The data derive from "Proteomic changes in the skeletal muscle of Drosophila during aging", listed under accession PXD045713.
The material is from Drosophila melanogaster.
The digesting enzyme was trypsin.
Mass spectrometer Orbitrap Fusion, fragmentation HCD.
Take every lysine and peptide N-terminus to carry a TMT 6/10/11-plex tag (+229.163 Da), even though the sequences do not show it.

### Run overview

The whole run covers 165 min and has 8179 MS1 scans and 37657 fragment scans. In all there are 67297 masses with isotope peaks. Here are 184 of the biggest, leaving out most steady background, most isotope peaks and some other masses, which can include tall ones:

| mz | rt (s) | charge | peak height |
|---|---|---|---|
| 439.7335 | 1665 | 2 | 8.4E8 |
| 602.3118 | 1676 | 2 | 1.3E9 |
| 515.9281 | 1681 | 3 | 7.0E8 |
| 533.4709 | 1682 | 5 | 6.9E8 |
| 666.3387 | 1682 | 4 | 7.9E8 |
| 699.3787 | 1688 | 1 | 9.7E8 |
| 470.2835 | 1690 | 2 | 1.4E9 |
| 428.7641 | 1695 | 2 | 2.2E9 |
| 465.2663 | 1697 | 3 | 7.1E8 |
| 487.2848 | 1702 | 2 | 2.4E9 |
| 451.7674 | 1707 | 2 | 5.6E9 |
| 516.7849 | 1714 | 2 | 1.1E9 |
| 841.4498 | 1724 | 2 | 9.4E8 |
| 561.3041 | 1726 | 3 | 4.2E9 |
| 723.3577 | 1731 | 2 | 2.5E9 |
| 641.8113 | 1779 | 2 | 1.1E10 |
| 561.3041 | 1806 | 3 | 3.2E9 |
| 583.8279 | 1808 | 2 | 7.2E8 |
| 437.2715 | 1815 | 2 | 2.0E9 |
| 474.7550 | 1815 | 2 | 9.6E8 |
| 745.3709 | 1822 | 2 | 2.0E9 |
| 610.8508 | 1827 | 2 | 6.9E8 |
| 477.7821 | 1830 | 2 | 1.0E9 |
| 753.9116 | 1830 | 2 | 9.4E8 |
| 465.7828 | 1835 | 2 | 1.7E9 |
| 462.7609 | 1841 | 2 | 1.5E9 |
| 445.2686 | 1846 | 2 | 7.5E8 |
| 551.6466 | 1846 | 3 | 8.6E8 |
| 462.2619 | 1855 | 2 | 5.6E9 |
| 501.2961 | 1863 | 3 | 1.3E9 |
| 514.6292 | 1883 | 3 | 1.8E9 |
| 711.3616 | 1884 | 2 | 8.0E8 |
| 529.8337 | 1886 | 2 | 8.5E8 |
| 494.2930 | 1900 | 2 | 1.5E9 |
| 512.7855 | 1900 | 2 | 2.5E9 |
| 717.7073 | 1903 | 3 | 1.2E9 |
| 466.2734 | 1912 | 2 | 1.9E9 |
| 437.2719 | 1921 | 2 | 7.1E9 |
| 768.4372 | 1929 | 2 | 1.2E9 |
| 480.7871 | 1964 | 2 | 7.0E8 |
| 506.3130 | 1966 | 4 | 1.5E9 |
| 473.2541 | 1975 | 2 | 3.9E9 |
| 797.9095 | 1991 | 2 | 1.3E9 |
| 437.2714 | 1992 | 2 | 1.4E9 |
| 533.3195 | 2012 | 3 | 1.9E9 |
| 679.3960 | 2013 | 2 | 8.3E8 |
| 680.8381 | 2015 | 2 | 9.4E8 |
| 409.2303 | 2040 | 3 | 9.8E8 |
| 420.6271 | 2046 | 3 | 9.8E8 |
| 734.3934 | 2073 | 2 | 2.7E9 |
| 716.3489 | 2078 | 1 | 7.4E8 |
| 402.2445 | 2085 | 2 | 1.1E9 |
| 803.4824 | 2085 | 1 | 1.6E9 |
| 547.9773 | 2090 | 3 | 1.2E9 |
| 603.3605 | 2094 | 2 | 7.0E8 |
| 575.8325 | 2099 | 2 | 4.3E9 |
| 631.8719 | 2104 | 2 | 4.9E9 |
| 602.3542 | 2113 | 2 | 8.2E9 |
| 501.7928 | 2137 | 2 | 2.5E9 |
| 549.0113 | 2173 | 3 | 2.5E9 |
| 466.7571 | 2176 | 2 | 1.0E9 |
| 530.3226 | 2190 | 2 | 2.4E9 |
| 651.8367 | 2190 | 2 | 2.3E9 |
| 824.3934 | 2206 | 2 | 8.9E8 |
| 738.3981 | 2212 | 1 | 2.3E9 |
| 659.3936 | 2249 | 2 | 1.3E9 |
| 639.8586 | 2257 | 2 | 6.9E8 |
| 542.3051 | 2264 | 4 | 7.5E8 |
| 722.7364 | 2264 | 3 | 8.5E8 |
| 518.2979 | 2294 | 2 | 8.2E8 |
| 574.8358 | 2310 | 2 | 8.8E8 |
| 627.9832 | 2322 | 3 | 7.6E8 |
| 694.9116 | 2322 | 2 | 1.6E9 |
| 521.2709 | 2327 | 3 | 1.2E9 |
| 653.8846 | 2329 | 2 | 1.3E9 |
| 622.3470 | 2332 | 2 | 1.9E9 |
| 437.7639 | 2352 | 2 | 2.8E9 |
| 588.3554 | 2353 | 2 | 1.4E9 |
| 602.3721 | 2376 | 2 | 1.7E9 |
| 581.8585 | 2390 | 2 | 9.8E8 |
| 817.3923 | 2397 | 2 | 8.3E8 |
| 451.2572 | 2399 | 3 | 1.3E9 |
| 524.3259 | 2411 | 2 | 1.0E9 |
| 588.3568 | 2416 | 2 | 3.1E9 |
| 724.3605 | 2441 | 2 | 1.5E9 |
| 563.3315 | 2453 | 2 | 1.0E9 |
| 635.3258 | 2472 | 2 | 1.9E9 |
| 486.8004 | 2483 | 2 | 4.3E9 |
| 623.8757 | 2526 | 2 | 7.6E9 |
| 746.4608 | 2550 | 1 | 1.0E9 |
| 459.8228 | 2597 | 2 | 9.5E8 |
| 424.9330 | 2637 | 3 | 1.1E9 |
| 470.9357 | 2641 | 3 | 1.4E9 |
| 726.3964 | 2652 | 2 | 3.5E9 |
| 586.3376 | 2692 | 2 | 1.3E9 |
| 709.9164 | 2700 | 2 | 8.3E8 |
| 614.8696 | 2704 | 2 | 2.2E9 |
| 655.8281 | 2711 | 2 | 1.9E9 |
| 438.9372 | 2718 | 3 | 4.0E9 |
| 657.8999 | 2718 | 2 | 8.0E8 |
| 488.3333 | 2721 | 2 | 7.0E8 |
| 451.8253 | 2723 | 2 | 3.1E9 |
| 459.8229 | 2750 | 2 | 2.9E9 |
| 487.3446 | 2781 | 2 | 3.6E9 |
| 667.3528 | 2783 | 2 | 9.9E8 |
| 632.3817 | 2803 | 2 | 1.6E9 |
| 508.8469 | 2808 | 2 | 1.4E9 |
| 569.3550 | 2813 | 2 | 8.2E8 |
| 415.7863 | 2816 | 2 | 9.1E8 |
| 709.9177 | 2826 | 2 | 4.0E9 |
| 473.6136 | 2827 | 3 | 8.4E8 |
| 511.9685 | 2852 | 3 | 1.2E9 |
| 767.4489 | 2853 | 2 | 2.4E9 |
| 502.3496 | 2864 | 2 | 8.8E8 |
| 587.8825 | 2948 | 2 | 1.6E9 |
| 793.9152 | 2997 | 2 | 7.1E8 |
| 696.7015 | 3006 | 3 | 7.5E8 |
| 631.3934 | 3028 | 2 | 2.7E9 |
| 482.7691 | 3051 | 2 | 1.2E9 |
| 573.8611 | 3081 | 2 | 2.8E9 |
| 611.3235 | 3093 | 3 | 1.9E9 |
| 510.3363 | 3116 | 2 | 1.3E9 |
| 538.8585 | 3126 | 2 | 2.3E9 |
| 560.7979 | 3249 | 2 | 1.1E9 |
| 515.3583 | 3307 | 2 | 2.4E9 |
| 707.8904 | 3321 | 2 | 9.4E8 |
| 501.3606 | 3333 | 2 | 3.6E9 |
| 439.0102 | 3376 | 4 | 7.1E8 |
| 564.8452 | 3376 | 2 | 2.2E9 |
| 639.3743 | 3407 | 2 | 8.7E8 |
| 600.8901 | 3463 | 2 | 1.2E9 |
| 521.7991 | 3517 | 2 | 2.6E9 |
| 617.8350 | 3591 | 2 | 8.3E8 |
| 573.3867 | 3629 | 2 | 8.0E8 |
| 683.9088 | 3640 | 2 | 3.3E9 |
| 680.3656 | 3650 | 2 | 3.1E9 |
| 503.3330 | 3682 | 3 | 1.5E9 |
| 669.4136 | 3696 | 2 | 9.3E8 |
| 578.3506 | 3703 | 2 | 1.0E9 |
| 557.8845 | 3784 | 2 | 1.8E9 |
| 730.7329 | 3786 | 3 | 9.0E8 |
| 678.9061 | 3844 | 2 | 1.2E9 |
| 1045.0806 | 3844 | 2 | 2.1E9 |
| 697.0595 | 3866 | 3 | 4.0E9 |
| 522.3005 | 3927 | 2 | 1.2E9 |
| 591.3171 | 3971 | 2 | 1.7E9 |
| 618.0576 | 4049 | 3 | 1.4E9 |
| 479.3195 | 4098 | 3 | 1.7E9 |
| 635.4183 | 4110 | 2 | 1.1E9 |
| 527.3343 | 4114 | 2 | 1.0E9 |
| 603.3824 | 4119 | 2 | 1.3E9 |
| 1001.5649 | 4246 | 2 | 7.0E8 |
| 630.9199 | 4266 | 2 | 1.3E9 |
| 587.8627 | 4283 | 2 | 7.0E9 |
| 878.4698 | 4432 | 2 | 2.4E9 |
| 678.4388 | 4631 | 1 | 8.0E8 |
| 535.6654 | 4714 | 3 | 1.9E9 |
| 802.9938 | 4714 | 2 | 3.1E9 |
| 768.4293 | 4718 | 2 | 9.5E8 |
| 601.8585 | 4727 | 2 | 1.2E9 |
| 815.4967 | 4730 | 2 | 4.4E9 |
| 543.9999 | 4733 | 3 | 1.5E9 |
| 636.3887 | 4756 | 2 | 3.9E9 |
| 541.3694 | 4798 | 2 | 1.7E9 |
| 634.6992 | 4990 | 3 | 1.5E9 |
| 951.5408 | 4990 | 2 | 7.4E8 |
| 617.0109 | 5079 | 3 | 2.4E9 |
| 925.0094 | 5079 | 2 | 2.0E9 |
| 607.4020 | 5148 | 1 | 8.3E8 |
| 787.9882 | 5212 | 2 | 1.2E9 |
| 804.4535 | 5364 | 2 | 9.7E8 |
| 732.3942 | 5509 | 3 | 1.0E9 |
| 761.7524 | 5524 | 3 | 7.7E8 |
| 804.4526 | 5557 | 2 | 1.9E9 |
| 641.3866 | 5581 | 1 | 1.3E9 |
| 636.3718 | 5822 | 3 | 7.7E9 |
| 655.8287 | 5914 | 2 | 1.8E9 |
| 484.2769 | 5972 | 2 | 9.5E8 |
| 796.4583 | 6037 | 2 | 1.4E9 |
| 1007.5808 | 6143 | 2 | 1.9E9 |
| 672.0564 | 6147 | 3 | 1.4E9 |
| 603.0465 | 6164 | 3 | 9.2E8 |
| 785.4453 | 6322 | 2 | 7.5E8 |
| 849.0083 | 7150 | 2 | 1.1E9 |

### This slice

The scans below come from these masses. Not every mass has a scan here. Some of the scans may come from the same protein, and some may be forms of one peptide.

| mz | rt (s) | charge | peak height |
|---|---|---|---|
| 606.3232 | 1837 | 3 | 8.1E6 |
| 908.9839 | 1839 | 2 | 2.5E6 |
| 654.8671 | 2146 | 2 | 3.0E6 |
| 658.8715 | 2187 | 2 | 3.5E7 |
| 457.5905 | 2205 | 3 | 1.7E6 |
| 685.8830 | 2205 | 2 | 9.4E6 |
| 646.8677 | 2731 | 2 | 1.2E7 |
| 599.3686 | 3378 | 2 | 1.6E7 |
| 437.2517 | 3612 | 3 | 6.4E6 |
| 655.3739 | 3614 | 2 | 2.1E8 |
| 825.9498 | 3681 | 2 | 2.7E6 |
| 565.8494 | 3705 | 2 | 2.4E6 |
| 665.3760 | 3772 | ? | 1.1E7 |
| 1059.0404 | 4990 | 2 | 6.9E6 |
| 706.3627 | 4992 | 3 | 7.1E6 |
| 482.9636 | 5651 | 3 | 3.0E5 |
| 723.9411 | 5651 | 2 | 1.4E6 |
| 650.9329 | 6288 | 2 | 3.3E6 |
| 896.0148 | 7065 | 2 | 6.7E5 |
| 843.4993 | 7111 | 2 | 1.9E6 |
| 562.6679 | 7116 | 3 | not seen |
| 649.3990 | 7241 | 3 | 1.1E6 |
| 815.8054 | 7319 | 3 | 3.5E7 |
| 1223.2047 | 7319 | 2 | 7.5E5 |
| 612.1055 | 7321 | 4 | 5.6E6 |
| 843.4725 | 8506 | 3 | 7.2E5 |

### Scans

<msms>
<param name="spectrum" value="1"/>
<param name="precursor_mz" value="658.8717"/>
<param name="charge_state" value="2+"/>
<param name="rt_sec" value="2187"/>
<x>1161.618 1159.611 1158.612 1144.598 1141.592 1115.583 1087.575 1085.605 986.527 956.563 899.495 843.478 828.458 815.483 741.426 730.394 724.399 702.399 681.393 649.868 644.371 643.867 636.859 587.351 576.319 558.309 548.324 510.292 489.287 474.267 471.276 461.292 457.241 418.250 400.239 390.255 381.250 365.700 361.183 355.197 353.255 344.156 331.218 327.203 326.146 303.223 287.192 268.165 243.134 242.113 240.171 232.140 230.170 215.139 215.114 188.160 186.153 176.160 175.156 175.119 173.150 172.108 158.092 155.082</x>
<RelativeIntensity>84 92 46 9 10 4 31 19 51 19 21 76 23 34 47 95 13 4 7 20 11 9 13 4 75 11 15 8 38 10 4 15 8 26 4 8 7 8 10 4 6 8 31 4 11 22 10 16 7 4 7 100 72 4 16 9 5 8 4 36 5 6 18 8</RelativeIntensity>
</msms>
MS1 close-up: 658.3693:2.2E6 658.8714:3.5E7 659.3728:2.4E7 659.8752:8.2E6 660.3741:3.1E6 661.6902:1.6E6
Putative IDs:
1. TSASPGIIEGR: very strong, 99%
Source protein: Plexin A, isoform A (PlexA, Q9V491)
Fragment annotation: internal PG 155.082, y1-NH3+ 158.092, y1+ 175.119, y2-NH3+ 215.114, internal IE-CO 215.139, cleaved tag 230.170, y2+ 232.140, internal SPG 242.113, internal IE 243.134, internal PGI 268.165, a1+ 303.223, b1+ 331.218, y3-NH3+ 344.156, internal SPGI 355.197, y3+ 361.183, internal PGII 381.250, a2+ 390.255, b2-H2O+ 400.239, b2+ 418.250, y4-NH3+ 457.241, a3+ 461.292, b3-H2O+ 471.276, y4+ 474.267, b3+ 489.287, internal PGIIE 510.292, a4+ 548.324, b4-H2O+ 558.309, b4+ 576.319, y5+ 587.351, y6+ 644.371, p-H2O++ 649.868, a6+ 702.399, y7-NH3+ 724.399, b6+ 730.394, y7+ 741.426, a7+ 815.483, y8+ 828.458, b7+ 843.478, y9+ 899.495, b8+ 956.563, y10+ 986.527, b9+ 1085.605

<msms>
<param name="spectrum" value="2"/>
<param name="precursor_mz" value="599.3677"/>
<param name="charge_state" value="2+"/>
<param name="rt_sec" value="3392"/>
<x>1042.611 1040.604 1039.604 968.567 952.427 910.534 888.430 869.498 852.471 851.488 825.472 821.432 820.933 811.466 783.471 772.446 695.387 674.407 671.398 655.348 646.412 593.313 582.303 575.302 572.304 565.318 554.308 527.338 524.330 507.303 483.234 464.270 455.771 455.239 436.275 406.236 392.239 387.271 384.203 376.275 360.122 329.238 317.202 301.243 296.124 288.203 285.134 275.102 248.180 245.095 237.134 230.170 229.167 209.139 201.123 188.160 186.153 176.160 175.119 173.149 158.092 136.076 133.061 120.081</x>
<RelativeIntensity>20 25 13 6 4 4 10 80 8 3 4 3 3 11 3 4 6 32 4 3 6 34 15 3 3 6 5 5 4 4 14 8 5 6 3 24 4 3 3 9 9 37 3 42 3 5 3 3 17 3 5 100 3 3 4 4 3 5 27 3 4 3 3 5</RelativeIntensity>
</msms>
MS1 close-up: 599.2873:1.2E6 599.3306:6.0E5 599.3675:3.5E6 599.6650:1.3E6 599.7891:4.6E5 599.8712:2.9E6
Putative IDs:
1. VPTFHVIR: very strong, 99%
Source protein: Transmembrane protein 11 homolog, mitochondrial (Pmi, Q8IQ56)
Fragment annotation: imm F 120.081, y1-NH3+ 158.092, y1+ 175.119, internal HV-CO 209.139, cleaved tag 230.170, internal HV 237.134, internal FH 285.134, y2+ 288.203, a1+ 301.243, b1+ 329.238, internal FHV 384.203, y3+ 387.271, b5++ 406.236, b6++ 455.771, internal PTFH 483.234, y4-NH3+ 507.303, y4+ 524.330, b3+ 527.338, internal PTFHV 582.303, a4+ 646.412, y5+ 671.398, b4+ 674.407, internal PTFHVI 695.387, y6+ 772.446, a5+ 783.471, b5+ 811.466, y7-H2O+ 851.488, y7-NH3+ 852.471, y7+ 869.498, b6+ 910.534

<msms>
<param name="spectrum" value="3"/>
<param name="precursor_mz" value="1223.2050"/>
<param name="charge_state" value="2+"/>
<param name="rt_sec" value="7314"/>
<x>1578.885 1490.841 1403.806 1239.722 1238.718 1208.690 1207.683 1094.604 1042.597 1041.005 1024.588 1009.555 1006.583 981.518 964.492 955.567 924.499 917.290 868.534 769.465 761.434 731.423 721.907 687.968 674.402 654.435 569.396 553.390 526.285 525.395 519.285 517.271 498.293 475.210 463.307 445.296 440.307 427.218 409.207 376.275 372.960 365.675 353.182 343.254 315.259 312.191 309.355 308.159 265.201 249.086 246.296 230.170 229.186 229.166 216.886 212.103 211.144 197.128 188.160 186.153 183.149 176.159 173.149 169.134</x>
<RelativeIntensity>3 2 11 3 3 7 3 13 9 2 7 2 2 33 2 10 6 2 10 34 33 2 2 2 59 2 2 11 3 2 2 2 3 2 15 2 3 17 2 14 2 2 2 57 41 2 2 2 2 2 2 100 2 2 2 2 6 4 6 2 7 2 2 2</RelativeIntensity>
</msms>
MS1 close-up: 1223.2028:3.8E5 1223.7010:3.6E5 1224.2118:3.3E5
Putative IDs:
1. LPLTDVSSPVILGYSPNSK: very strong, 99%
Source protein: Transmembrane protein 11 homolog, mitochondrial (Pmi, Q8IQ56)
Fragment annotation: internal PV-CO 169.134, internal PL-CO 183.149, internal PV 197.128, internal PL 211.144, internal PN 212.103, cleaved tag 230.170, internal PLT 312.191, a1+ 315.259, b1+ 343.254, y1+ 376.275, internal PLTD 427.218, b2+ 440.307, y2-H2O+ 445.296, y2+ 463.307, a3+ 525.395, internal PLTDV 526.285, b3+ 553.390, b4+ 654.435, y4+ 674.402, y5+ 761.434, b5+ 769.465, b6+ 868.534, y6+ 924.499, b7+ 955.567, y7-NH3+ 964.492, y7+ 981.518, b8-H2O+ 1024.588, b8+ 1042.597, y8+ 1094.604, y9+ 1207.683, b10+ 1238.718, b10+ M+1 1239.722, y11+ 1403.806, y12+ 1490.841

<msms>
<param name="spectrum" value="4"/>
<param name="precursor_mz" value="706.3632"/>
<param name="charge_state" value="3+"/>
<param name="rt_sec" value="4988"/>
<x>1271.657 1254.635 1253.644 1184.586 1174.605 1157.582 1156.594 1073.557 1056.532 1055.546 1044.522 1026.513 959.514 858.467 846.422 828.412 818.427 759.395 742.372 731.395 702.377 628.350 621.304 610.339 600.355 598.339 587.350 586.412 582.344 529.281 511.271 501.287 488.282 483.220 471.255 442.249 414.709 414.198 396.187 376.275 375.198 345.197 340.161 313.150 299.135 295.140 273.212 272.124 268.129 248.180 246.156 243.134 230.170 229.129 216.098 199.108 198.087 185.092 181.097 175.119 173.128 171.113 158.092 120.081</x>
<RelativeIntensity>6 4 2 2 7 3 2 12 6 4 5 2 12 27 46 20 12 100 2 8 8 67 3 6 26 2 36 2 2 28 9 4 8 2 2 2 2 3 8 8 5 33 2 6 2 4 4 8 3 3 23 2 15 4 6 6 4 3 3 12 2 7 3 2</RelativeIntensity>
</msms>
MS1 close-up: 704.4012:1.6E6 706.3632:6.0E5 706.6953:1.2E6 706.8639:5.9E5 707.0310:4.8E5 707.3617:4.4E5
Putative IDs:
1. DPSVMSPTNTVGDVLEAR: very strong, 99%
Source protein: Inosine-5'-monophosphate dehydrogenase (ras, Q07152)
Fragment annotation: y1-NH3+ 158.092, internal PT-CO 171.113, y1+ 175.119, internal PT-H2O 181.097, internal PS 185.092, internal TN-H2O 198.087, internal PT 199.108, internal TN 216.098, y2-NH3+ 229.129, cleaved tag 230.170, internal LE 243.134, y2+ 246.156, internal VGD 272.124, internal PTN-H2O 295.140, internal PTN 313.150, b1+ 345.197, y3+ 375.198, internal PTNT 414.198, b2+ 442.249, y4-NH3+ 471.255, y4+ 488.282, a3+ 501.287, b3-H2O+ 511.271, b3+ 529.281, y5+ 587.350, a4+ 600.355, b4-H2O+ 610.339, b4+ 628.350, y6+ 702.377, a5+ 731.395, y7-NH3+ 742.372, b5+ 759.395, a6+ 818.427, b6-H2O+ 828.412, b6+ 846.422, y8+ 858.467, y9+ 959.514, b8-H2O+ 1026.513, b8+ 1044.522, y10-H2O+ 1055.546, y10-NH3+ 1056.532, y10+ 1073.557, y11-H2O+ 1156.594, y11-NH3+ 1157.582, y11+ 1174.605, y12-H2O+ 1253.644, y12-NH3+ 1254.635, y12+ 1271.657

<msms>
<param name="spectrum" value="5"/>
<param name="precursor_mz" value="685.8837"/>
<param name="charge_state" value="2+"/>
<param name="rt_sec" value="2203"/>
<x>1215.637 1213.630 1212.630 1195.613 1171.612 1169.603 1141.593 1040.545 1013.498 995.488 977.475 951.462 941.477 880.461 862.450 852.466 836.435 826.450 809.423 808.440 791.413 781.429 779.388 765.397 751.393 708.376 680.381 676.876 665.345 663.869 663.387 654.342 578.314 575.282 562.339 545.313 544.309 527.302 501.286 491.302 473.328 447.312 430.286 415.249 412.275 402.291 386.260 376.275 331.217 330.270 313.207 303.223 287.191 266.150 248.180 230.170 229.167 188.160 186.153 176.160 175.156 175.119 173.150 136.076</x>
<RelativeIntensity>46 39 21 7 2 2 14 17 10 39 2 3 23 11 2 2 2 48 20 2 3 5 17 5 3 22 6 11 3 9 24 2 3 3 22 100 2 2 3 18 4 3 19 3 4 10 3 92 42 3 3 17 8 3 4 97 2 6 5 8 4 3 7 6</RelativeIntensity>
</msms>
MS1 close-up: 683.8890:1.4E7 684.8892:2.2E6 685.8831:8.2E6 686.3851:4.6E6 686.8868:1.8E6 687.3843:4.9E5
Putative IDs:
1. TVDYTADK: very strong, 99%
Source protein: Cuticular protein 66Cb (Cpr66Cb, Q9VSH7)
Fragment annotation: imm Y 136.076, cleaved tag 230.170, a1+ 303.223, b1+ 331.217, y1+ 376.275, a2+ 402.291, b2-H2O+ 412.275, b2+ 430.286, y2+ 491.302, b3-H2O+ 527.302, b3+ 545.313, y3+ 562.339, y4+ 663.387, p-H2O++ 676.876, a4+ 680.381, b4+ 708.376, a5+ 781.429, b5-H2O+ 791.413, y5-H2O+ 808.440, b5+ 809.423, y5+ 826.450, a6+ 852.466, b6-H2O+ 862.450, b6+ 880.461, y6+ 941.477, b7-H2O+ 977.475, b7+ 995.488, y7+ 1040.545

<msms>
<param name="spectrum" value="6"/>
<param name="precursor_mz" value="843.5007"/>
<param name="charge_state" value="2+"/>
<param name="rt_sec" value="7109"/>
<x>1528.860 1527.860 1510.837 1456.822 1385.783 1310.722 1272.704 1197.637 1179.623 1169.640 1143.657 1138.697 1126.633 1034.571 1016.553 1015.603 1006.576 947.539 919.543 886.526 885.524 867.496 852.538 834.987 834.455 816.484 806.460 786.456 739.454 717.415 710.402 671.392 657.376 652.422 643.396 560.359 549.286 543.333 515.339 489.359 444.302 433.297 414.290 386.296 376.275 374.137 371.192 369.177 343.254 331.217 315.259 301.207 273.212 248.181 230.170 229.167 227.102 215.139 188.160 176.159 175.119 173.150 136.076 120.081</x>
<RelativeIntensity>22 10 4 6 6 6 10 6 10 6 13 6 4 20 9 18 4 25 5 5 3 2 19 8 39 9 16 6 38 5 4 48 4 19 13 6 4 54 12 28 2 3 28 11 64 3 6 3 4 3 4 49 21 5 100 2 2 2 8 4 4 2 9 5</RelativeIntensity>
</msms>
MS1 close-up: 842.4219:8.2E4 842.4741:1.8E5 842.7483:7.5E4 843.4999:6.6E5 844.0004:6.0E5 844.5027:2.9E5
Putative IDs:
1. ALEQYLSYLK: very strong, 99%
Source protein: Vacuolar protein sorting-associated protein 16B (Vps16B, Q9VAG4)
Fragment annotation: imm Y 136.076, cleaved tag 230.170, a1+ 273.212, b1+ 301.207, internal LEQ 371.192, y1+ 376.275, a2+ 386.296, b2+ 414.290, y2+ 489.359, a3+ 515.339, b3+ 543.333, a4+ 643.396, y3+ 652.422, b4+ 671.392, y4+ 739.454, a5+ 806.460, b5+ 834.455, p-NH3++ 834.987, y5+ 852.538, a6+ 919.543, b6+ 947.539, a7+ 1006.576, y6+ 1015.603, b7-H2O+ 1016.553, b7+ 1034.571, y7-NH3+ 1126.633, y7+ 1143.657, a8+ 1169.640, b8-H2O+ 1179.623, b8+ 1197.637, y8+ 1272.704, b9+ 1310.722, y9+ 1385.783

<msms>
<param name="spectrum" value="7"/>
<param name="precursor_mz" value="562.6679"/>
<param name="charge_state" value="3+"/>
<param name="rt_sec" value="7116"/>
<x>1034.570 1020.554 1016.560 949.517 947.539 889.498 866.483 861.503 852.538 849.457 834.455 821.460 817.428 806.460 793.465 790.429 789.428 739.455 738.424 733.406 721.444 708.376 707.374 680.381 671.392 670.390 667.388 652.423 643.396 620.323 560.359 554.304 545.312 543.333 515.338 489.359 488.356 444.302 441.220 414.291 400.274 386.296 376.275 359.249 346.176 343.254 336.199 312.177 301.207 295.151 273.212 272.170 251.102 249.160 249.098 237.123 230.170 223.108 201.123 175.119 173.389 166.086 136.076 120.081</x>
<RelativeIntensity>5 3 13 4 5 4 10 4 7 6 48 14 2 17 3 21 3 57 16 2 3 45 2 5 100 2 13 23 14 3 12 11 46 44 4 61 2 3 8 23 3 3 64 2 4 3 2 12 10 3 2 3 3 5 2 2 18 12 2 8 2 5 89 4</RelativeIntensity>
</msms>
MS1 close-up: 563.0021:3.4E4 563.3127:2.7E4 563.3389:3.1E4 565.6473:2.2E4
The same neutral mass as scan 6, at another charge and at about the same time. Shared peaks include scan 6's b5+, b6+, b7+, y1+, y2+, y3+, y4+ and y5+.
Putative IDs:
1. ALEQYLSYLK: very strong, 99%
Source protein: Vacuolar protein sorting-associated protein 16B (Vps16B, Q9VAG4)
Fragment annotation: imm Y 136.076, internal LS 201.123, internal SY-CO 223.108, cleaved tag 230.170, internal SY 251.102, a1+ 273.212, b1+ 301.207, y1-NH3+ 359.249, y1+ 376.275, a2+ 386.296, b2+ 414.291, y2+ 489.359, a3+ 515.338, b3+ 543.333, a4+ 643.396, y3+ 652.423, b4+ 671.392, y4-H2O+ 721.444, y4+ 739.455, a5+ 806.460, b5-NH3+ 817.428, b5+ 834.455, y5+ 852.538, b6+ 947.539, b7-H2O+ 1016.560, b7+ 1034.570

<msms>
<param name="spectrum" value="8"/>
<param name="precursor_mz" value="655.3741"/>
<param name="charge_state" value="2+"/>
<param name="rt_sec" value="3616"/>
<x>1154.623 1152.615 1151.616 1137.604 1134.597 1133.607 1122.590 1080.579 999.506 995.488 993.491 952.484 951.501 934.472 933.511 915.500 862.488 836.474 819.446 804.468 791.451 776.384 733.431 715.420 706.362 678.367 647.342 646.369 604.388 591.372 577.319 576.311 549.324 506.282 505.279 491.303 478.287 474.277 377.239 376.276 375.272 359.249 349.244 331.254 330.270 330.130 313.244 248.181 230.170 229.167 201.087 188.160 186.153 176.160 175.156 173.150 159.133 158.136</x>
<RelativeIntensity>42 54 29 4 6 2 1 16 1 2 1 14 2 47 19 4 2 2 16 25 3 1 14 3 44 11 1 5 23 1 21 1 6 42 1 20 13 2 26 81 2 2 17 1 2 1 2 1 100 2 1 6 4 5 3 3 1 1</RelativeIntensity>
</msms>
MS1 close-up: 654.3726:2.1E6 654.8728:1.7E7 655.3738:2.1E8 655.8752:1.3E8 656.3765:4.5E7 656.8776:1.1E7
Putative IDs:
1. FEAELDK: very strong, 99%
Source protein: Transmembrane protein 11 homolog, mitochondrial (Pmi, Q8IQ56)
Fragment annotation: internal EA 201.087, cleaved tag 230.170, internal EAE 330.130, a1+ 349.244, y1-NH3+ 359.249, y1+ 376.276, b1+ 377.239, y2-NH3+ 474.277, a2+ 478.287, y2+ 491.303, b2+ 506.282, a3+ 549.324, b3+ 577.319, y3+ 604.388, p-H2O++ 646.369, a4+ 678.367, b4+ 706.362, y4-H2O+ 715.420, y4+ 733.431, a5+ 791.451, y5+ 804.468, b5+ 819.446, y6-H2O+ 915.500, y6+ 933.511, b6+ 934.472

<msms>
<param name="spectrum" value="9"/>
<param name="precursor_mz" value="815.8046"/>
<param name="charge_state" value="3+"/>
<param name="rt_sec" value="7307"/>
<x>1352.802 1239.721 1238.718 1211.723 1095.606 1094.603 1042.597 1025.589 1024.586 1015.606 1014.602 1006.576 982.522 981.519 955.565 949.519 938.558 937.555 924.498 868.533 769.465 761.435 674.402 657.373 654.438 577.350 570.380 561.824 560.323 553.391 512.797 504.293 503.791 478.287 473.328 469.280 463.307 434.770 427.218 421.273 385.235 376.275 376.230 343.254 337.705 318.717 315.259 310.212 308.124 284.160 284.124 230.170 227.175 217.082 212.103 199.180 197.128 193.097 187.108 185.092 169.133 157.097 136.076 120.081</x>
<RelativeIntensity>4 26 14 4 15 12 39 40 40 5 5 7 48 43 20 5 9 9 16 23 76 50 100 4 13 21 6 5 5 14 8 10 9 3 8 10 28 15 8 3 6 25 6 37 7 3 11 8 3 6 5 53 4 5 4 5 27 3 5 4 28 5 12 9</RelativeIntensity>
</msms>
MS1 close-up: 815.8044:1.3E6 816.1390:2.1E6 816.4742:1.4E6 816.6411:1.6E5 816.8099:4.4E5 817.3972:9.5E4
The same neutral mass as scan 3, at another charge and at about the same time. Recurring here: scan 3's b10+, y1+, y2+, y4+, y5+, y6+, y7+ and y8+.
Putative IDs:
1. LPLTDVSSPVILGYSPNSK: very strong, 99%
Source protein: Transmembrane protein 11 homolog, mitochondrial (Pmi, Q8IQ56)
Fragment annotation: imm Y 136.076, internal SP-CO 157.097, internal PV-CO 169.133, internal SP 185.092, internal VS 187.108, internal PV 197.128, internal IL-CO 199.180, internal PN 212.103, internal TD 217.082, internal IL 227.175, cleaved tag 230.170, internal SPV 284.160, internal GYS 308.124, internal PVI 310.212, a1+ 315.259, y4++ 337.705, b1+ 343.254, y1+ 376.275, internal PLTD 427.218, y2+ 463.307, b3+ 553.391, y3-NH3+ 560.323, y3+ 577.350, b4+ 654.438, y4-NH3+ 657.373, y4+ 674.402, y5+ 761.435, b5+ 769.465, b6+ 868.533, y6+ 924.498, b7-H2O+ 937.555, b7-H2O+ M+1 938.558, b7+ 955.565, y7+ 981.519, y7+ M+1 982.522, a8+ 1014.602, a8+ M+1 1015.606, b8-H2O+ 1024.586, b8-H2O+ M+1 1025.589, b8+ 1042.597, y8+ 1094.603, y8+ M+1 1095.606, b10+ 1238.718

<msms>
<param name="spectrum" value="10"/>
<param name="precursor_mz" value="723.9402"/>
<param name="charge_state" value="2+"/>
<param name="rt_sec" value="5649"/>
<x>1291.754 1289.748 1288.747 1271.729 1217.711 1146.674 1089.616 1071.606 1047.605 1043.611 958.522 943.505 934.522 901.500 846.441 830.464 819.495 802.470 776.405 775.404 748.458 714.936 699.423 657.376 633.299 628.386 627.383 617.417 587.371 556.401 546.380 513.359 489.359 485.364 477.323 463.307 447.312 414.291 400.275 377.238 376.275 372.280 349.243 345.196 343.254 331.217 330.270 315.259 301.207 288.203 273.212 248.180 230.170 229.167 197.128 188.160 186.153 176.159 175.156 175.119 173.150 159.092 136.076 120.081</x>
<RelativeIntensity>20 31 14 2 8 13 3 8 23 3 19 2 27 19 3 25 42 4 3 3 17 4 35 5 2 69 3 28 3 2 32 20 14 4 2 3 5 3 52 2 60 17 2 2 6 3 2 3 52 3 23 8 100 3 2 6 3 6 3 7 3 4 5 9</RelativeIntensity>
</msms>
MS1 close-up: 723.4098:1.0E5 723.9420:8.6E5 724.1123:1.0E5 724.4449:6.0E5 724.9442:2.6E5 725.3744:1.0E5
Putative IDs:
1. AVIDAMAGLK: very strong, 99%
Source protein: Vacuolar protein sorting-associated protein 16B (Vps16B, Q9VAG4)
Fragment annotation: cleaved tag 230.170, a1+ 273.212, b1+ 301.207, a2+ 372.280, y1+ 376.275, b2+ 400.275, a3+ 485.364, y2+ 489.359, b3+ 513.359, y3+ 546.380, y4+ 617.417, b4+ 628.386, b5+ 699.423, p-H2O++ 714.936, y5+ 748.458, y6-NH3+ 802.470, y6+ 819.495, b6+ 830.464, b7+ 901.500, y7+ 934.522, b8+ 958.522, a9+ 1043.611, y8+ 1047.605, b9+ 1071.606, y9+ 1146.674

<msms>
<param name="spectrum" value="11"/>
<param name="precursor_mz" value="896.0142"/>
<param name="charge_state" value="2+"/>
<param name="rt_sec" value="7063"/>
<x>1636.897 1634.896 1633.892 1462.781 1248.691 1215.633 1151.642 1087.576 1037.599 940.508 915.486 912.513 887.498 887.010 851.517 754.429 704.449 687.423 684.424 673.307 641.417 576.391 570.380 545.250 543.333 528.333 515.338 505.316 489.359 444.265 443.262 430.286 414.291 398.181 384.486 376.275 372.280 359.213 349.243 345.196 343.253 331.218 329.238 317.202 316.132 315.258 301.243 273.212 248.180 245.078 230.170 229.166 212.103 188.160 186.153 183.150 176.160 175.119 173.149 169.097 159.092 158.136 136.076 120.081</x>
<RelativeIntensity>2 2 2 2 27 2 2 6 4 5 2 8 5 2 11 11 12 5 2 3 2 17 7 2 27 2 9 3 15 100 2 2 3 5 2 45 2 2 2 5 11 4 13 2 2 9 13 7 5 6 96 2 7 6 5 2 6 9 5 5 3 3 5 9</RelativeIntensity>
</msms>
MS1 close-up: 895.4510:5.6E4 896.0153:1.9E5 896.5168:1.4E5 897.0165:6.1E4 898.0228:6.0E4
Putative IDs:
1. VDVPNWFQSIK: very strong, 99%
Source protein: Dual specificity mitogen-activated protein kinase kinase hemipterous (hep, Q23977)
Fragment annotation: imm F 120.081, imm W 159.092, internal PN 212.103, cleaved tag 230.170, a1+ 301.243, b1+ 329.238, y1+ 376.275, internal PNW 398.181, b2+ 444.265, y2+ 489.359, a3+ 515.338, b3+ 543.333, internal PNWF 545.250, y3+ 576.391, internal PNWFQ 673.307, y4-NH3+ 687.423, y4+ 704.449, b5+ 754.429, y5+ 851.517, p-H2O++ 887.010, p-NH3++ 887.498, a6+ 912.513, b6+ 940.508, y6+ 1037.599, b7+ 1087.576, y7+ 1151.642, b8+ 1215.633, y8+ 1248.691, y10+ 1462.781

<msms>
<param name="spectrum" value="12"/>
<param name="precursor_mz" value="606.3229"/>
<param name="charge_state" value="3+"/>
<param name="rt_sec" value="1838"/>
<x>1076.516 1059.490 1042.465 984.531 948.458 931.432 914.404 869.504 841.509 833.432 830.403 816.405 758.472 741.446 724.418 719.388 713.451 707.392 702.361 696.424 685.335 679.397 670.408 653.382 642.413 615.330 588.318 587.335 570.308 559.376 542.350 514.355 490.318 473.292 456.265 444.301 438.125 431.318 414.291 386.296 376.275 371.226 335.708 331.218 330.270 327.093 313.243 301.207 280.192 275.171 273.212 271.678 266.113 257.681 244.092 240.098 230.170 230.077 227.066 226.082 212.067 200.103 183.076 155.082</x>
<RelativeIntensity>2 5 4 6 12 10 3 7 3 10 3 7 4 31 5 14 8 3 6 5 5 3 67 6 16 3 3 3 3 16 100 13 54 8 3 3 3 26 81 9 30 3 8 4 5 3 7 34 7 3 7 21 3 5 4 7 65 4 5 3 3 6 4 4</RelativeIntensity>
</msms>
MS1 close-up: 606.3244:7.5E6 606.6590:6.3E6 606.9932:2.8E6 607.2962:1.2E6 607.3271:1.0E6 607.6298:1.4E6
Putative IDs:
1. ALQQAQDNNDNK: very strong, 99%
Source protein: Serine/threonine-protein kinase RIO3 (Dmel\CG3008, Q9VR42)
Fragment annotation: internal QA 200.103, internal DN 230.077, cleaved tag 230.170, internal QD 244.092, a1+ 273.212, b1+ 301.207, y1+ 376.275, a2+ 386.296, b2+ 414.291, y2-NH3+ 473.292, y2+ 490.318, a3+ 514.355, b3+ 542.350, y3-H2O+ 587.335, y3-NH3+ 588.318, a4+ 642.413, b4-NH3+ 653.382, b4+ 670.408, y4-NH3+ 702.361, a5+ 713.451, y4+ 719.388, b5-NH3+ 724.418, b5+ 741.446, y5-NH3+ 816.405, y5+ 833.432, a6+ 841.509, b6+ 869.504, y6-NH3+ 931.432, y6+ 948.458, b7+ 984.531, y7-NH3+ 1059.490, y7+ 1076.516

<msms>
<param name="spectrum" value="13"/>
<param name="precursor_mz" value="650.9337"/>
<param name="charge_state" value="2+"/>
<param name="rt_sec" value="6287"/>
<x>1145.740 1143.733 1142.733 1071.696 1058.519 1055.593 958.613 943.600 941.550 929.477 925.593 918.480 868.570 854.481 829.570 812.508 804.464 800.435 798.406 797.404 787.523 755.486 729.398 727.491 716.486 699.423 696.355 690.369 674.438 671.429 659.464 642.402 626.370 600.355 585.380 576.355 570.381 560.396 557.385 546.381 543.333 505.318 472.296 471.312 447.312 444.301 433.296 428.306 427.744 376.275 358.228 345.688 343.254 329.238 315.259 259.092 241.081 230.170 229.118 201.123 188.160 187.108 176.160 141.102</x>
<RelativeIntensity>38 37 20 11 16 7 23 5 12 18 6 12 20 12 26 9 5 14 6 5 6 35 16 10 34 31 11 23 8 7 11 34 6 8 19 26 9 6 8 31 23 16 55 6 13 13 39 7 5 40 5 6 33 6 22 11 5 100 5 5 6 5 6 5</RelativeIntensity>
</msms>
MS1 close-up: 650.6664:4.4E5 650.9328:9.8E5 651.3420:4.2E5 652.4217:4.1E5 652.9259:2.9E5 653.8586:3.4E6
Putative IDs:
1. LELGLLGK: very strong, 99%
Source protein: Alanine--tRNA ligase, mitochondrial (AlaRS-m, Q9VRJ1)
Fragment annotation: cleaved tag 230.170, a1+ 315.259, b1+ 343.254, y1+ 376.275, y2+ 433.296, a2+ 444.301, b2+ 472.296, y3+ 546.381, a3+ 557.385, b3+ 585.380, b4+ 642.402, y4+ 659.464, y5+ 716.486, a5+ 727.491, b5+ 755.486, y6+ 829.570, b6+ 868.570, b7+ 925.593, y7+ 958.613

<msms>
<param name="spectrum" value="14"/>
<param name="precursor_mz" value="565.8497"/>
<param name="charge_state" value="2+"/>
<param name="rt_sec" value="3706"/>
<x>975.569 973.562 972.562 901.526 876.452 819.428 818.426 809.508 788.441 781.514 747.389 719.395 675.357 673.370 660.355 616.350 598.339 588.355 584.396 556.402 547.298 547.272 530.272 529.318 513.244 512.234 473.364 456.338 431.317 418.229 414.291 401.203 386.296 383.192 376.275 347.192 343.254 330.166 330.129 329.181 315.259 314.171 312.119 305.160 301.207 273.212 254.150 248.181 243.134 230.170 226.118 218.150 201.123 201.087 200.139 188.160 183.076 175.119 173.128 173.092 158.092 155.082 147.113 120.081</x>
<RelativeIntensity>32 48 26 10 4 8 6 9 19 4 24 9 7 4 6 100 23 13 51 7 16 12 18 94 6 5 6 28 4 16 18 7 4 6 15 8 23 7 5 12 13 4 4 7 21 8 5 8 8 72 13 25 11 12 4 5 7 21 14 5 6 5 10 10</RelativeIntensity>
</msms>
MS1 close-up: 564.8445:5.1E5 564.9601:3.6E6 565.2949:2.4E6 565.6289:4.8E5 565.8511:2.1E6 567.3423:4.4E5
Putative IDs:
1. LLQPQFR: strong, 85%
Source protein: 18w protein (18w, Q24591)
Fragment annotation: imm F 120.081, y1-NH3+ 158.092, y1+ 175.119, cleaved tag 230.170, y2-NH3+ 305.160, a1+ 315.259, b1+ 343.254, b2+ 456.338, y4-NH3+ 530.272, y4+ 547.298, a3+ 556.402, b3+ 584.396, y5+ 675.357, a5+ 781.514, y6+ 788.441, b5+ 809.508

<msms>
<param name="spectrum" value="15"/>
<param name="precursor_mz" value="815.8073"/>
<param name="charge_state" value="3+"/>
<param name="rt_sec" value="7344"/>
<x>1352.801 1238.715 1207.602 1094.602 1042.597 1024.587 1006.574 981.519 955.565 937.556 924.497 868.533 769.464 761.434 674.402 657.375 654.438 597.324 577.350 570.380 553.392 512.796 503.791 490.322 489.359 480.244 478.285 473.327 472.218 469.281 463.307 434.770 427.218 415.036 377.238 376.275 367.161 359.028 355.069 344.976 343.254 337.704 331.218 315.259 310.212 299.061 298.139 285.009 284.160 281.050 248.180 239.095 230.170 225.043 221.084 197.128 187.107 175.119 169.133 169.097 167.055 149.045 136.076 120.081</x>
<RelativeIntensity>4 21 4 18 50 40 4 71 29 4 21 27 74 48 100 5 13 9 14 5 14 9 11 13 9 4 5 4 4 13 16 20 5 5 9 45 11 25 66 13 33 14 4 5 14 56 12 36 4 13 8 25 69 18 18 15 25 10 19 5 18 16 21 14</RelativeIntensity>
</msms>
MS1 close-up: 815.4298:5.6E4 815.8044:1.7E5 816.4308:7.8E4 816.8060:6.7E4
The same neutral mass as scan 3, at another charge and at about the same time. The peaks in common include scan 3's b10+, y1+, y2+, y4+, y5+, y6+, y7+ and y8+.
Putative IDs:
1. LPLTDVSSPVILGYSPNSK: very strong, 99%
Source protein: Transmembrane protein 11 homolog, mitochondrial (Pmi, Q8IQ56)
Fragment annotation: imm Y 136.076, internal VS-H2O 169.097, internal PV-CO 169.133, internal VS 187.107, internal PV 197.128, cleaved tag 230.170, internal SPV 284.160, internal PVI 310.212, a1+ 315.259, y4++ 337.704, b1+ 343.254, y1+ 376.275, internal PLTD 427.218, y2+ 463.307, b3+ 553.392, y3+ 577.350, b4+ 654.438, y4-NH3+ 657.375, y4+ 674.402, y5+ 761.434, b5+ 769.464, b6+ 868.533, y6+ 924.497, b7-H2O+ 937.556, b7+ 955.565, y7+ 981.519, b8-H2O+ 1024.587, b8+ 1042.597, y8+ 1094.602, b10+ 1238.715

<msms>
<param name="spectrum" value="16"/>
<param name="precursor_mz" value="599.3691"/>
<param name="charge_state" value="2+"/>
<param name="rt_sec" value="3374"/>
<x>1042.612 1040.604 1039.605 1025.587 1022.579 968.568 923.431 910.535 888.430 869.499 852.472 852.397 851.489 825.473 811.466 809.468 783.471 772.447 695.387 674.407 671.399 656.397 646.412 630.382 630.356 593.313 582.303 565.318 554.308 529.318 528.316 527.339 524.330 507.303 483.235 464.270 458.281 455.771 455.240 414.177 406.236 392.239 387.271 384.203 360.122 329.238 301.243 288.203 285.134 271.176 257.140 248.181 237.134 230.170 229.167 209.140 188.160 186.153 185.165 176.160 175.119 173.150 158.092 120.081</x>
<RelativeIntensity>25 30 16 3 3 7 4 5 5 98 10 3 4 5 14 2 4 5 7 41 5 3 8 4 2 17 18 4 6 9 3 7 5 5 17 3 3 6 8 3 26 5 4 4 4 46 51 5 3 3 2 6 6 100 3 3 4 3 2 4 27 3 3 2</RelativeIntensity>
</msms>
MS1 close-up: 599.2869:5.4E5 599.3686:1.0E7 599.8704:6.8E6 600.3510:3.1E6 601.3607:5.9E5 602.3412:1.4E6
The same precursor as scan 2 and at about the same time. Recurring here: scan 2's b6++, y1+, y2+, y3+, y4+, y5+, y6+ and y7+.
Putative IDs:
1. VPTFHVIR: very strong, 99%
Source protein: Transmembrane protein 11 homolog, mitochondrial (Pmi, Q8IQ56)
Fragment annotation: imm F 120.081, y1-NH3+ 158.092, y1+ 175.119, internal HV-CO 209.140, cleaved tag 230.170, internal HV 237.134, internal FH-CO 257.140, y2-NH3+ 271.176, internal FH 285.134, y2+ 288.203, a1+ 301.243, b1+ 329.238, internal FHV 384.203, y3+ 387.271, b5++ 406.236, b6++ 455.771, internal PTFH 483.235, y4-NH3+ 507.303, y4+ 524.330, b3+ 527.339, internal PTFHV 582.303, a4+ 646.412, b4-H2O+ 656.397, y5+ 671.399, b4+ 674.407, internal PTFHVI 695.387, y6+ 772.447, a5+ 783.471, b5+ 811.466, y7-H2O+ 851.489, y7-NH3+ 852.472, y7+ 869.499, b6+ 910.535

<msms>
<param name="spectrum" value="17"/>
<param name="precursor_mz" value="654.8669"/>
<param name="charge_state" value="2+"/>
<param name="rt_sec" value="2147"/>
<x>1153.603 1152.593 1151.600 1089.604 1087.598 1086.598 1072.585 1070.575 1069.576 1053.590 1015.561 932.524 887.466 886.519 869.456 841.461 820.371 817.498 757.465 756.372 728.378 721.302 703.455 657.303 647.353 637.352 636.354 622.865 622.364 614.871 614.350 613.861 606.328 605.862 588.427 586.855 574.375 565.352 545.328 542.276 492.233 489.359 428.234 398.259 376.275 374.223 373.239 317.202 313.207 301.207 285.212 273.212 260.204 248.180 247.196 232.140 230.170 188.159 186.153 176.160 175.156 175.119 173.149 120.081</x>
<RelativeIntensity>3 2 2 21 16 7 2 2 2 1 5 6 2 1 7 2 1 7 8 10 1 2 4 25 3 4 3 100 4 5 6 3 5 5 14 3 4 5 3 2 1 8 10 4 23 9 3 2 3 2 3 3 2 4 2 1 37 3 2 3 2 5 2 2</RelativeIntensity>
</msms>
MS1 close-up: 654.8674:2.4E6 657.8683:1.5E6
Putative IDs:
1. M[Oxidation]DNDVIK: very strong, 99%
Source protein: Ubiquitin-conjugating enzyme E2 H (UbcE2H, Q7JW03)
Fragment annotation: cleaved tag 230.170, y1+ 376.275, b2-CH4SO+ 428.234, y2+ 489.359, b2+ 492.233, b3-CH4SO+ 542.276, y3+ 588.427, p-CH4SO++ 622.865, b4-CH4SO+ 657.303, y4+ 703.455, b4+ 721.302, b5-CH4SO+ 756.372, y5+ 817.498, b5+ 820.371, b6-CH4SO+ 869.456, y6+ 932.524

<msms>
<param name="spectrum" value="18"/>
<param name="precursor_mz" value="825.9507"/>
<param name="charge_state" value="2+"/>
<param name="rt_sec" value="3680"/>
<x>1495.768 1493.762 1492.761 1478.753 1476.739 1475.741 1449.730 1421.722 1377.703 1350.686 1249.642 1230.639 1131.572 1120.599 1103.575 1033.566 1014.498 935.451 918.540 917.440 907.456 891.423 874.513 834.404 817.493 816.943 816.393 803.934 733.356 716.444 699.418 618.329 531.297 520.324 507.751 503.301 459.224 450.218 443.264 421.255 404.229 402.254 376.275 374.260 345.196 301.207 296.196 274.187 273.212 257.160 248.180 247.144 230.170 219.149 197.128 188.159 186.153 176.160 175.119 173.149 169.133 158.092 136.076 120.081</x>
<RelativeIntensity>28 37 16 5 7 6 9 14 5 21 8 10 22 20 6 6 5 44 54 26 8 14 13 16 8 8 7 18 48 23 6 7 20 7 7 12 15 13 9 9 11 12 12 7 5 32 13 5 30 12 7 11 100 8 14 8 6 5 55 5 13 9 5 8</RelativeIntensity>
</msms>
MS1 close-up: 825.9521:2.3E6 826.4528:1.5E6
Putative IDs:
1. ATESDTTPVVFVR: very strong, 99%
Source protein: Gamma-tubulin complex component 2 homolog (Grip84, Q9XYP7)
Fragment annotation: imm F 120.081, y1-NH3+ 158.092, internal PV-CO 169.133, y1+ 175.119, internal PV 197.128, internal VF-CO 219.149, cleaved tag 230.170, internal VF 247.144, y2-NH3+ 257.160, a1+ 273.212, y2+ 274.187, internal PVV 296.196, b1+ 301.207, a2+ 374.260, b2+ 402.254, y3-NH3+ 404.229, y3+ 421.255, internal PVVF 443.264, a3+ 503.301, y4+ 520.324, b3+ 531.297, b4+ 618.329, y6-NH3+ 699.418, y6+ 716.444, b5+ 733.356, b6-H2O+ 816.393, p-H2O++ 816.943, y7+ 817.493, b6+ 834.404, a7+ 907.456, b7-H2O+ 917.440, y8+ 918.540, b7+ 935.451, b8-H2O+ 1014.498, y9+ 1033.566, y10-NH3+ 1103.575, y10+ 1120.599, b9+ 1131.572, b10+ 1230.639, y11+ 1249.642, y12+ 1350.686, b11+ 1377.703

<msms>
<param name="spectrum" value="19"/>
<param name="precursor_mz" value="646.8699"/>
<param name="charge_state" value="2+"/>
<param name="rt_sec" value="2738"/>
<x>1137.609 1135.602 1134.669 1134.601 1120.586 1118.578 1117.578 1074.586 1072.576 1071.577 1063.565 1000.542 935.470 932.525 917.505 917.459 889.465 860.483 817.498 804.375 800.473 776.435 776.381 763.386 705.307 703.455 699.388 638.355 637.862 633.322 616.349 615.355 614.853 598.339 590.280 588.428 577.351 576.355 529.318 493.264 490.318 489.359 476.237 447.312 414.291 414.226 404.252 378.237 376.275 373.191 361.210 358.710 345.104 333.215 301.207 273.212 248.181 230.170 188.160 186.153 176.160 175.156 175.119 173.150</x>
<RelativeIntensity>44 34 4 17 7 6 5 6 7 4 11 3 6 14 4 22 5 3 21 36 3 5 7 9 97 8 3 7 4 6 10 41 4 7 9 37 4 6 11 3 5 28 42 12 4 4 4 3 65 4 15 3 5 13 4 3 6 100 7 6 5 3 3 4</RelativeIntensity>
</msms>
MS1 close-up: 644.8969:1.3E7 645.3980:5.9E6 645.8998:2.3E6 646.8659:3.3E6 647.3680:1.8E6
Relative to scan 17, this peptide measures about 15.99 Da lighter. Shared peaks include scan 17's y1+, y2+, y3+, y4+, y5+ and y6+. Moved by the same mass: scan 17's b2+ to 476.237, b4+ to 705.307, b5+ to 804.375.
Putative IDs:
1. MDNDVIK: very strong, 99%
Source protein: Ubiquitin-conjugating enzyme E2 H (UbcE2H, Q7JW03)
Fragment annotation: cleaved tag 230.170, a1+ 333.215, internal DND 345.104, b1+ 361.210, y1+ 376.275, b2+ 476.237, y2+ 489.359, y3+ 588.428, b3+ 590.280, p-H2O++ 637.862, p-NH3++ 638.355, y4+ 703.455, b4+ 705.307, a5+ 776.381, y5-NH3+ 800.473, b5+ 804.375, y5+ 817.498, a6+ 889.465, b6+ 917.459, y6+ 932.525

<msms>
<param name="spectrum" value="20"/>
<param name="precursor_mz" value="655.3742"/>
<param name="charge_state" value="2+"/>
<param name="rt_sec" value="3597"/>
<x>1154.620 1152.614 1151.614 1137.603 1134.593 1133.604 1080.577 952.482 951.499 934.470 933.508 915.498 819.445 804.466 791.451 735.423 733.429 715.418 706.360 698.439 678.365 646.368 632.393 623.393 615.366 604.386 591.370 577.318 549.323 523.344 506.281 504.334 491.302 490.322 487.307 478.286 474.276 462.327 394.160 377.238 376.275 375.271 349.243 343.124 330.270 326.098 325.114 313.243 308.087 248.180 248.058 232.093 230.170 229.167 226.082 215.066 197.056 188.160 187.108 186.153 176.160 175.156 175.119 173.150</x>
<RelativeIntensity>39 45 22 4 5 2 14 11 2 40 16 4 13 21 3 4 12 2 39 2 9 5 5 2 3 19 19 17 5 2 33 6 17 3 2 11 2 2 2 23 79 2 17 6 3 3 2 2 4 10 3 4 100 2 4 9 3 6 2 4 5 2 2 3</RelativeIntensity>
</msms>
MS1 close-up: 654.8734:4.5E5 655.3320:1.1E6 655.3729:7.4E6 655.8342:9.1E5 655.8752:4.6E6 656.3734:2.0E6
The same precursor as scan 8 and at about the same time. The peaks in common include scan 8's b5+, b6+, y1+, y2+, y3+, y4+, y5+ and y6+.
Putative IDs:
1. FEAELDK: very strong, 99%
Source protein: Transmembrane protein 11 homolog, mitochondrial (Pmi, Q8IQ56)
Fragment annotation: cleaved tag 230.170, a1+ 349.243, y1+ 376.275, b1+ 377.238, y2-NH3+ 474.276, a2+ 478.286, y2+ 491.302, b2+ 506.281, a3+ 549.323, b3+ 577.318, y3+ 604.386, p-H2O++ 646.368, a4+ 678.365, b4+ 706.360, y4-H2O+ 715.418, y4+ 733.429, a5+ 791.451, y5+ 804.466, b5+ 819.445, y6-H2O+ 915.498, y6+ 933.508, b6+ 934.470

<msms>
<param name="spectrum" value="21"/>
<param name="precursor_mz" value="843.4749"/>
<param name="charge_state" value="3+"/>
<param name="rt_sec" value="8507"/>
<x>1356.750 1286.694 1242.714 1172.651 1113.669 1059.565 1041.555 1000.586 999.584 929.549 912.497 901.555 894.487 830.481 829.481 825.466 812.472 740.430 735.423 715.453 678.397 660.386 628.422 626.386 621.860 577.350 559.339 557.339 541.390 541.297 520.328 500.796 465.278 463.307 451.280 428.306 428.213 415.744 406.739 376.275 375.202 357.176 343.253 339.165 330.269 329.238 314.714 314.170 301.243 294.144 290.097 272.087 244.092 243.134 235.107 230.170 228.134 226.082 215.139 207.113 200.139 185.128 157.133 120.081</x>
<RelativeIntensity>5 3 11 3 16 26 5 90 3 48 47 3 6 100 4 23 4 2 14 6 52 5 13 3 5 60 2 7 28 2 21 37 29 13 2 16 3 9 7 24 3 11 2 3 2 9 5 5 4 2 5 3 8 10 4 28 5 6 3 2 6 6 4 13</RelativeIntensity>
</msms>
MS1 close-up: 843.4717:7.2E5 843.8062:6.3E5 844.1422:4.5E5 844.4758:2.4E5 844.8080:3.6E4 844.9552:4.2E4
Putative IDs:
1. VVISSDVALENLFSFTGGSK: very strong, 99%
Source protein: LD23856p (FBgn 33734, Q7K4T8)
Fragment annotation: imm F 120.081, internal AL-CO 157.133, internal AL 185.128, internal NL-CO 200.139, internal FS-CO 207.113, internal LE-CO 215.139, internal EN-H2O 226.082, internal NL 228.134, cleaved tag 230.170, internal FS 235.107, internal LE 243.134, internal EN 244.092, internal SSD-H2O 272.087, internal SSD 290.097, a1+ 301.243, internal ALE 314.170, b1+ 329.238, internal LEN-H2O 339.165, internal LEN 357.176, internal NLF 375.202, y1+ 376.275, internal ALEN 428.213, b2+ 428.306, y2+ 463.307, y3+ 520.328, b3+ 541.390, y4-H2O+ 559.339, y4+ 577.350, b4+ 628.422, y5-H2O+ 660.386, y5+ 678.397, b5+ 715.453, b6-H2O+ 812.472, y6+ 825.466, b6+ 830.481, y7-H2O+ 894.487, a7+ 901.555, y7+ 912.497, b7+ 929.549, b8+ 1000.586, y8-H2O+ 1041.555, y8+ 1059.565, b9+ 1113.669, y9+ 1172.651, b10+ 1242.714, y10+ 1286.694, b11+ 1356.750

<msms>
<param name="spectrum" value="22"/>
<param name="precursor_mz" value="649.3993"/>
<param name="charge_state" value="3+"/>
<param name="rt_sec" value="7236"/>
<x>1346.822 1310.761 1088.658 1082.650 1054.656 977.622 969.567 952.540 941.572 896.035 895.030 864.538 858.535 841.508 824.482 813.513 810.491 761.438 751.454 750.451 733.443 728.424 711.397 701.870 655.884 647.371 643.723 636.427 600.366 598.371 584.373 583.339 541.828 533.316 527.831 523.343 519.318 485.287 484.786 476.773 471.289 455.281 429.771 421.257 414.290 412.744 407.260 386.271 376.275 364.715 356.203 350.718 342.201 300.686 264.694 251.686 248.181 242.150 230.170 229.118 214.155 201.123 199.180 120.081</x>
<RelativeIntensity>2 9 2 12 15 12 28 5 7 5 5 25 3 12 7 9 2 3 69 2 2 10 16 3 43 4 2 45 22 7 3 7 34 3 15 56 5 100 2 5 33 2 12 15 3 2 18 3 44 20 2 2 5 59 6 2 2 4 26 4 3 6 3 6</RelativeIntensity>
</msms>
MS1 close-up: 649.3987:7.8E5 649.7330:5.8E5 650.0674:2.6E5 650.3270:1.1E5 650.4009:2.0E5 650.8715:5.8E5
Putative IDs:
1. RVDQLQLIDLFK: very strong, 99%
Source protein: Vacuolar protein sorting-associated protein 53 homolog (Vps53, Q9VQY8)
Fragment annotation: imm F 120.081, internal ID-CO 201.123, internal QL-CO 214.155, internal ID 229.118, cleaved tag 230.170, internal QL 242.150, b3++ 300.686, internal LID 342.201, b4-NH3++ 356.203, b4++ 364.715, y1+ 376.275, b1+ 386.271, b5-NH3++ 412.744, b5++ 421.257, b6-NH3++ 476.773, b6++ 485.287, y2+ 523.343, b7-NH3++ 533.316, b7++ 541.828, b3-NH3+ 583.339, b8++ 598.371, b3+ 600.366, y3+ 636.427, p-NH3+++ 643.723, b9-NH3++ 647.371, b9++ 655.884, b4-NH3+ 711.397, b4+ 728.424, y4-H2O+ 733.443, y4+ 751.454, a5+ 813.513, b5-NH3+ 824.482, b5+ 841.508, y5+ 864.538, a6+ 941.572, b6-NH3+ 952.540, b6+ 969.567, y6+ 977.622, a7+ 1054.656, b7+ 1082.650, y7-NH3+ 1088.658, b9+ 1310.761, y9+ 1346.822

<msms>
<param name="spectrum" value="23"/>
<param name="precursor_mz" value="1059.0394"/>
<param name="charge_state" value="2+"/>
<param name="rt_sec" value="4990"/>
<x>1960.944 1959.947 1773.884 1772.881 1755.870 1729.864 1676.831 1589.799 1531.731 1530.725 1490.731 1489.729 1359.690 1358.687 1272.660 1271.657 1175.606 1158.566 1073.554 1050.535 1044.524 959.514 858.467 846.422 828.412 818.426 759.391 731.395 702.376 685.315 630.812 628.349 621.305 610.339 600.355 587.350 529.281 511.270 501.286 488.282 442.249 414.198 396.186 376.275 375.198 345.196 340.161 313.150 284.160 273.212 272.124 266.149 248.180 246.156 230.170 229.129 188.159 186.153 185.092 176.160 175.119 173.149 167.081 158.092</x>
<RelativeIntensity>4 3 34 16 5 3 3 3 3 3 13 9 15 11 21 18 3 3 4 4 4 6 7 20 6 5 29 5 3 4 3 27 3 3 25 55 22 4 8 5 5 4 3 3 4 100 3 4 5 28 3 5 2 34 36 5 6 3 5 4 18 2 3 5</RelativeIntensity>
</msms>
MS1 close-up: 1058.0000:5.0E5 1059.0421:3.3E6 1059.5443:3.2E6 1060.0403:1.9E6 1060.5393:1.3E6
Same neutral mass as scan 4, in a different charge state and at about the same time. Recurring here: that scan's y3+, y4+, y5+, y6+, y8+, y9+, y10+ and y12+.
Putative IDs:
1. DPSVMSPTNTVGDVLEAR: very strong, 99%
Source protein: Inosine-5'-monophosphate dehydrogenase (ras, Q07152)
Fragment annotation: y1-NH3+ 158.092, internal PS-H2O 167.081, y1+ 175.119, internal PS 185.092, y2-NH3+ 229.129, cleaved tag 230.170, y2+ 246.156, internal PSV-H2O 266.149, internal VGD 272.124, internal PSV 284.160, internal PTN 313.150, b1+ 345.196, y3+ 375.198, internal PTNT 414.198, b2+ 442.249, y4+ 488.282, a3+ 501.286, b3-H2O+ 511.270, b3+ 529.281, y5+ 587.350, a4+ 600.355, b4-H2O+ 610.339, b4+ 628.349, y6+ 702.376, a5+ 731.395, b5+ 759.391, a6+ 818.426, b6-H2O+ 828.412, b6+ 846.422, y8+ 858.467, y9+ 959.514, b8+ 1044.524, p-NH3++ 1050.535, y10+ 1073.554, b9+ 1158.566, y12+ 1271.657, y12+ M+1 1272.660, b11+ 1358.687, b11+ M+1 1359.690, y14+ 1489.729, y14+ M+1 1490.731, b13+ 1530.725, b13+ M+1 1531.731, y17-NH3+ 1755.870, y17+ 1772.881, y17+ M+1 1773.884

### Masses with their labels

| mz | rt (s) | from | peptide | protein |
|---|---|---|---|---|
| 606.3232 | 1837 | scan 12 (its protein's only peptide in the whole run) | ALQQAQDNNDNK | Serine/threonine-protein kinase RIO3 (Q9VR42) (rests on one peptide) |
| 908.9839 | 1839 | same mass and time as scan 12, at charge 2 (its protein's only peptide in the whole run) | ALQQAQDNNDNK | Serine/threonine-protein kinase RIO3 (Q9VR42) (rests on one peptide) |
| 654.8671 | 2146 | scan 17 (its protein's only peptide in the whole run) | M[Oxidation]DNDVIK | UbcE2H (rests on one peptide) |
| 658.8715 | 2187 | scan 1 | TSASPGIIEGR | PlexA |
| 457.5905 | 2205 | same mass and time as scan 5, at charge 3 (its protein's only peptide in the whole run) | TVDYTADK | Cpr66Cb (rests on one peptide) |
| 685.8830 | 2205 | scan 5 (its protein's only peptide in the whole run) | TVDYTADK | Cpr66Cb (rests on one peptide) |
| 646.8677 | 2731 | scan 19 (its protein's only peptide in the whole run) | MDNDVIK | UbcE2H (rests on one peptide) |
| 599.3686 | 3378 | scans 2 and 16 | VPTFHVIR | Pmi |
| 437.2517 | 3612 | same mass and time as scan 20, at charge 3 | FEAELDK | Pmi |
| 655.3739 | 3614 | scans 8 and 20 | FEAELDK | Pmi |
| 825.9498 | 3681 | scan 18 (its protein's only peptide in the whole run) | ATESDTTPVVFVR | Grip84 (rests on one peptide) |
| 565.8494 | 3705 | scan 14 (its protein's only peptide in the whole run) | LLQPQFR | 18w (rests on one peptide) |
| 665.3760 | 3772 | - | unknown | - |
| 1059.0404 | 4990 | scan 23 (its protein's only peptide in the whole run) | DPSVMSPTNTVGDVLEAR | ras (rests on one peptide) |
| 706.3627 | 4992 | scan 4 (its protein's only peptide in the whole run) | DPSVMSPTNTVGDVLEAR | ras (rests on one peptide) |
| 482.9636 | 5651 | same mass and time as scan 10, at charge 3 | AVIDAMAGLK | Vps16B |
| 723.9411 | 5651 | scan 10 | AVIDAMAGLK | Vps16B |
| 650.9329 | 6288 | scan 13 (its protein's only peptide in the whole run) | LELGLLGK | AlaRS-m (rests on one peptide) |
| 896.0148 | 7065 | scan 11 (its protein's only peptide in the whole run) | VDVPNWFQSIK | hep (rests on one peptide) |
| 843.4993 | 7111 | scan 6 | ALEQYLSYLK | Vps16B |
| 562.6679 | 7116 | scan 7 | ALEQYLSYLK | Vps16B |
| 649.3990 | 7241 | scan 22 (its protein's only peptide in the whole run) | RVDQLQLIDLFK | Vps53 (rests on one peptide) |
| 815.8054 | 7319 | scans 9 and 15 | LPLTDVSSPVILGYSPNSK | Pmi |
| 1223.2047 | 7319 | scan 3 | LPLTDVSSPVILGYSPNSK | Pmi |
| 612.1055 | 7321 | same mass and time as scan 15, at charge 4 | LPLTDVSSPVILGYSPNSK | Pmi |
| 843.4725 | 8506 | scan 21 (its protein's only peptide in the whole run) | VVISSDVALENLFSFTGGSK | LD23856p (Q7K4T8) (rests on one peptide) |

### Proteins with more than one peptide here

- Scans 2, 3, 8, 9, 15, 16 and 20: 3 peptides of Transmembrane protein 11 homolog, mitochondrial (Pmi, Q8IQ56). These scans cover residues 12-19, 31-37 and 130-148 of its 182 residues.
- Scans 6, 7 and 10: 2 peptides of Vacuolar protein sorting-associated protein 16B (Vps16B, Q9VAG4). These scans cover residues 174-183 and 395-404 of its 447 residues.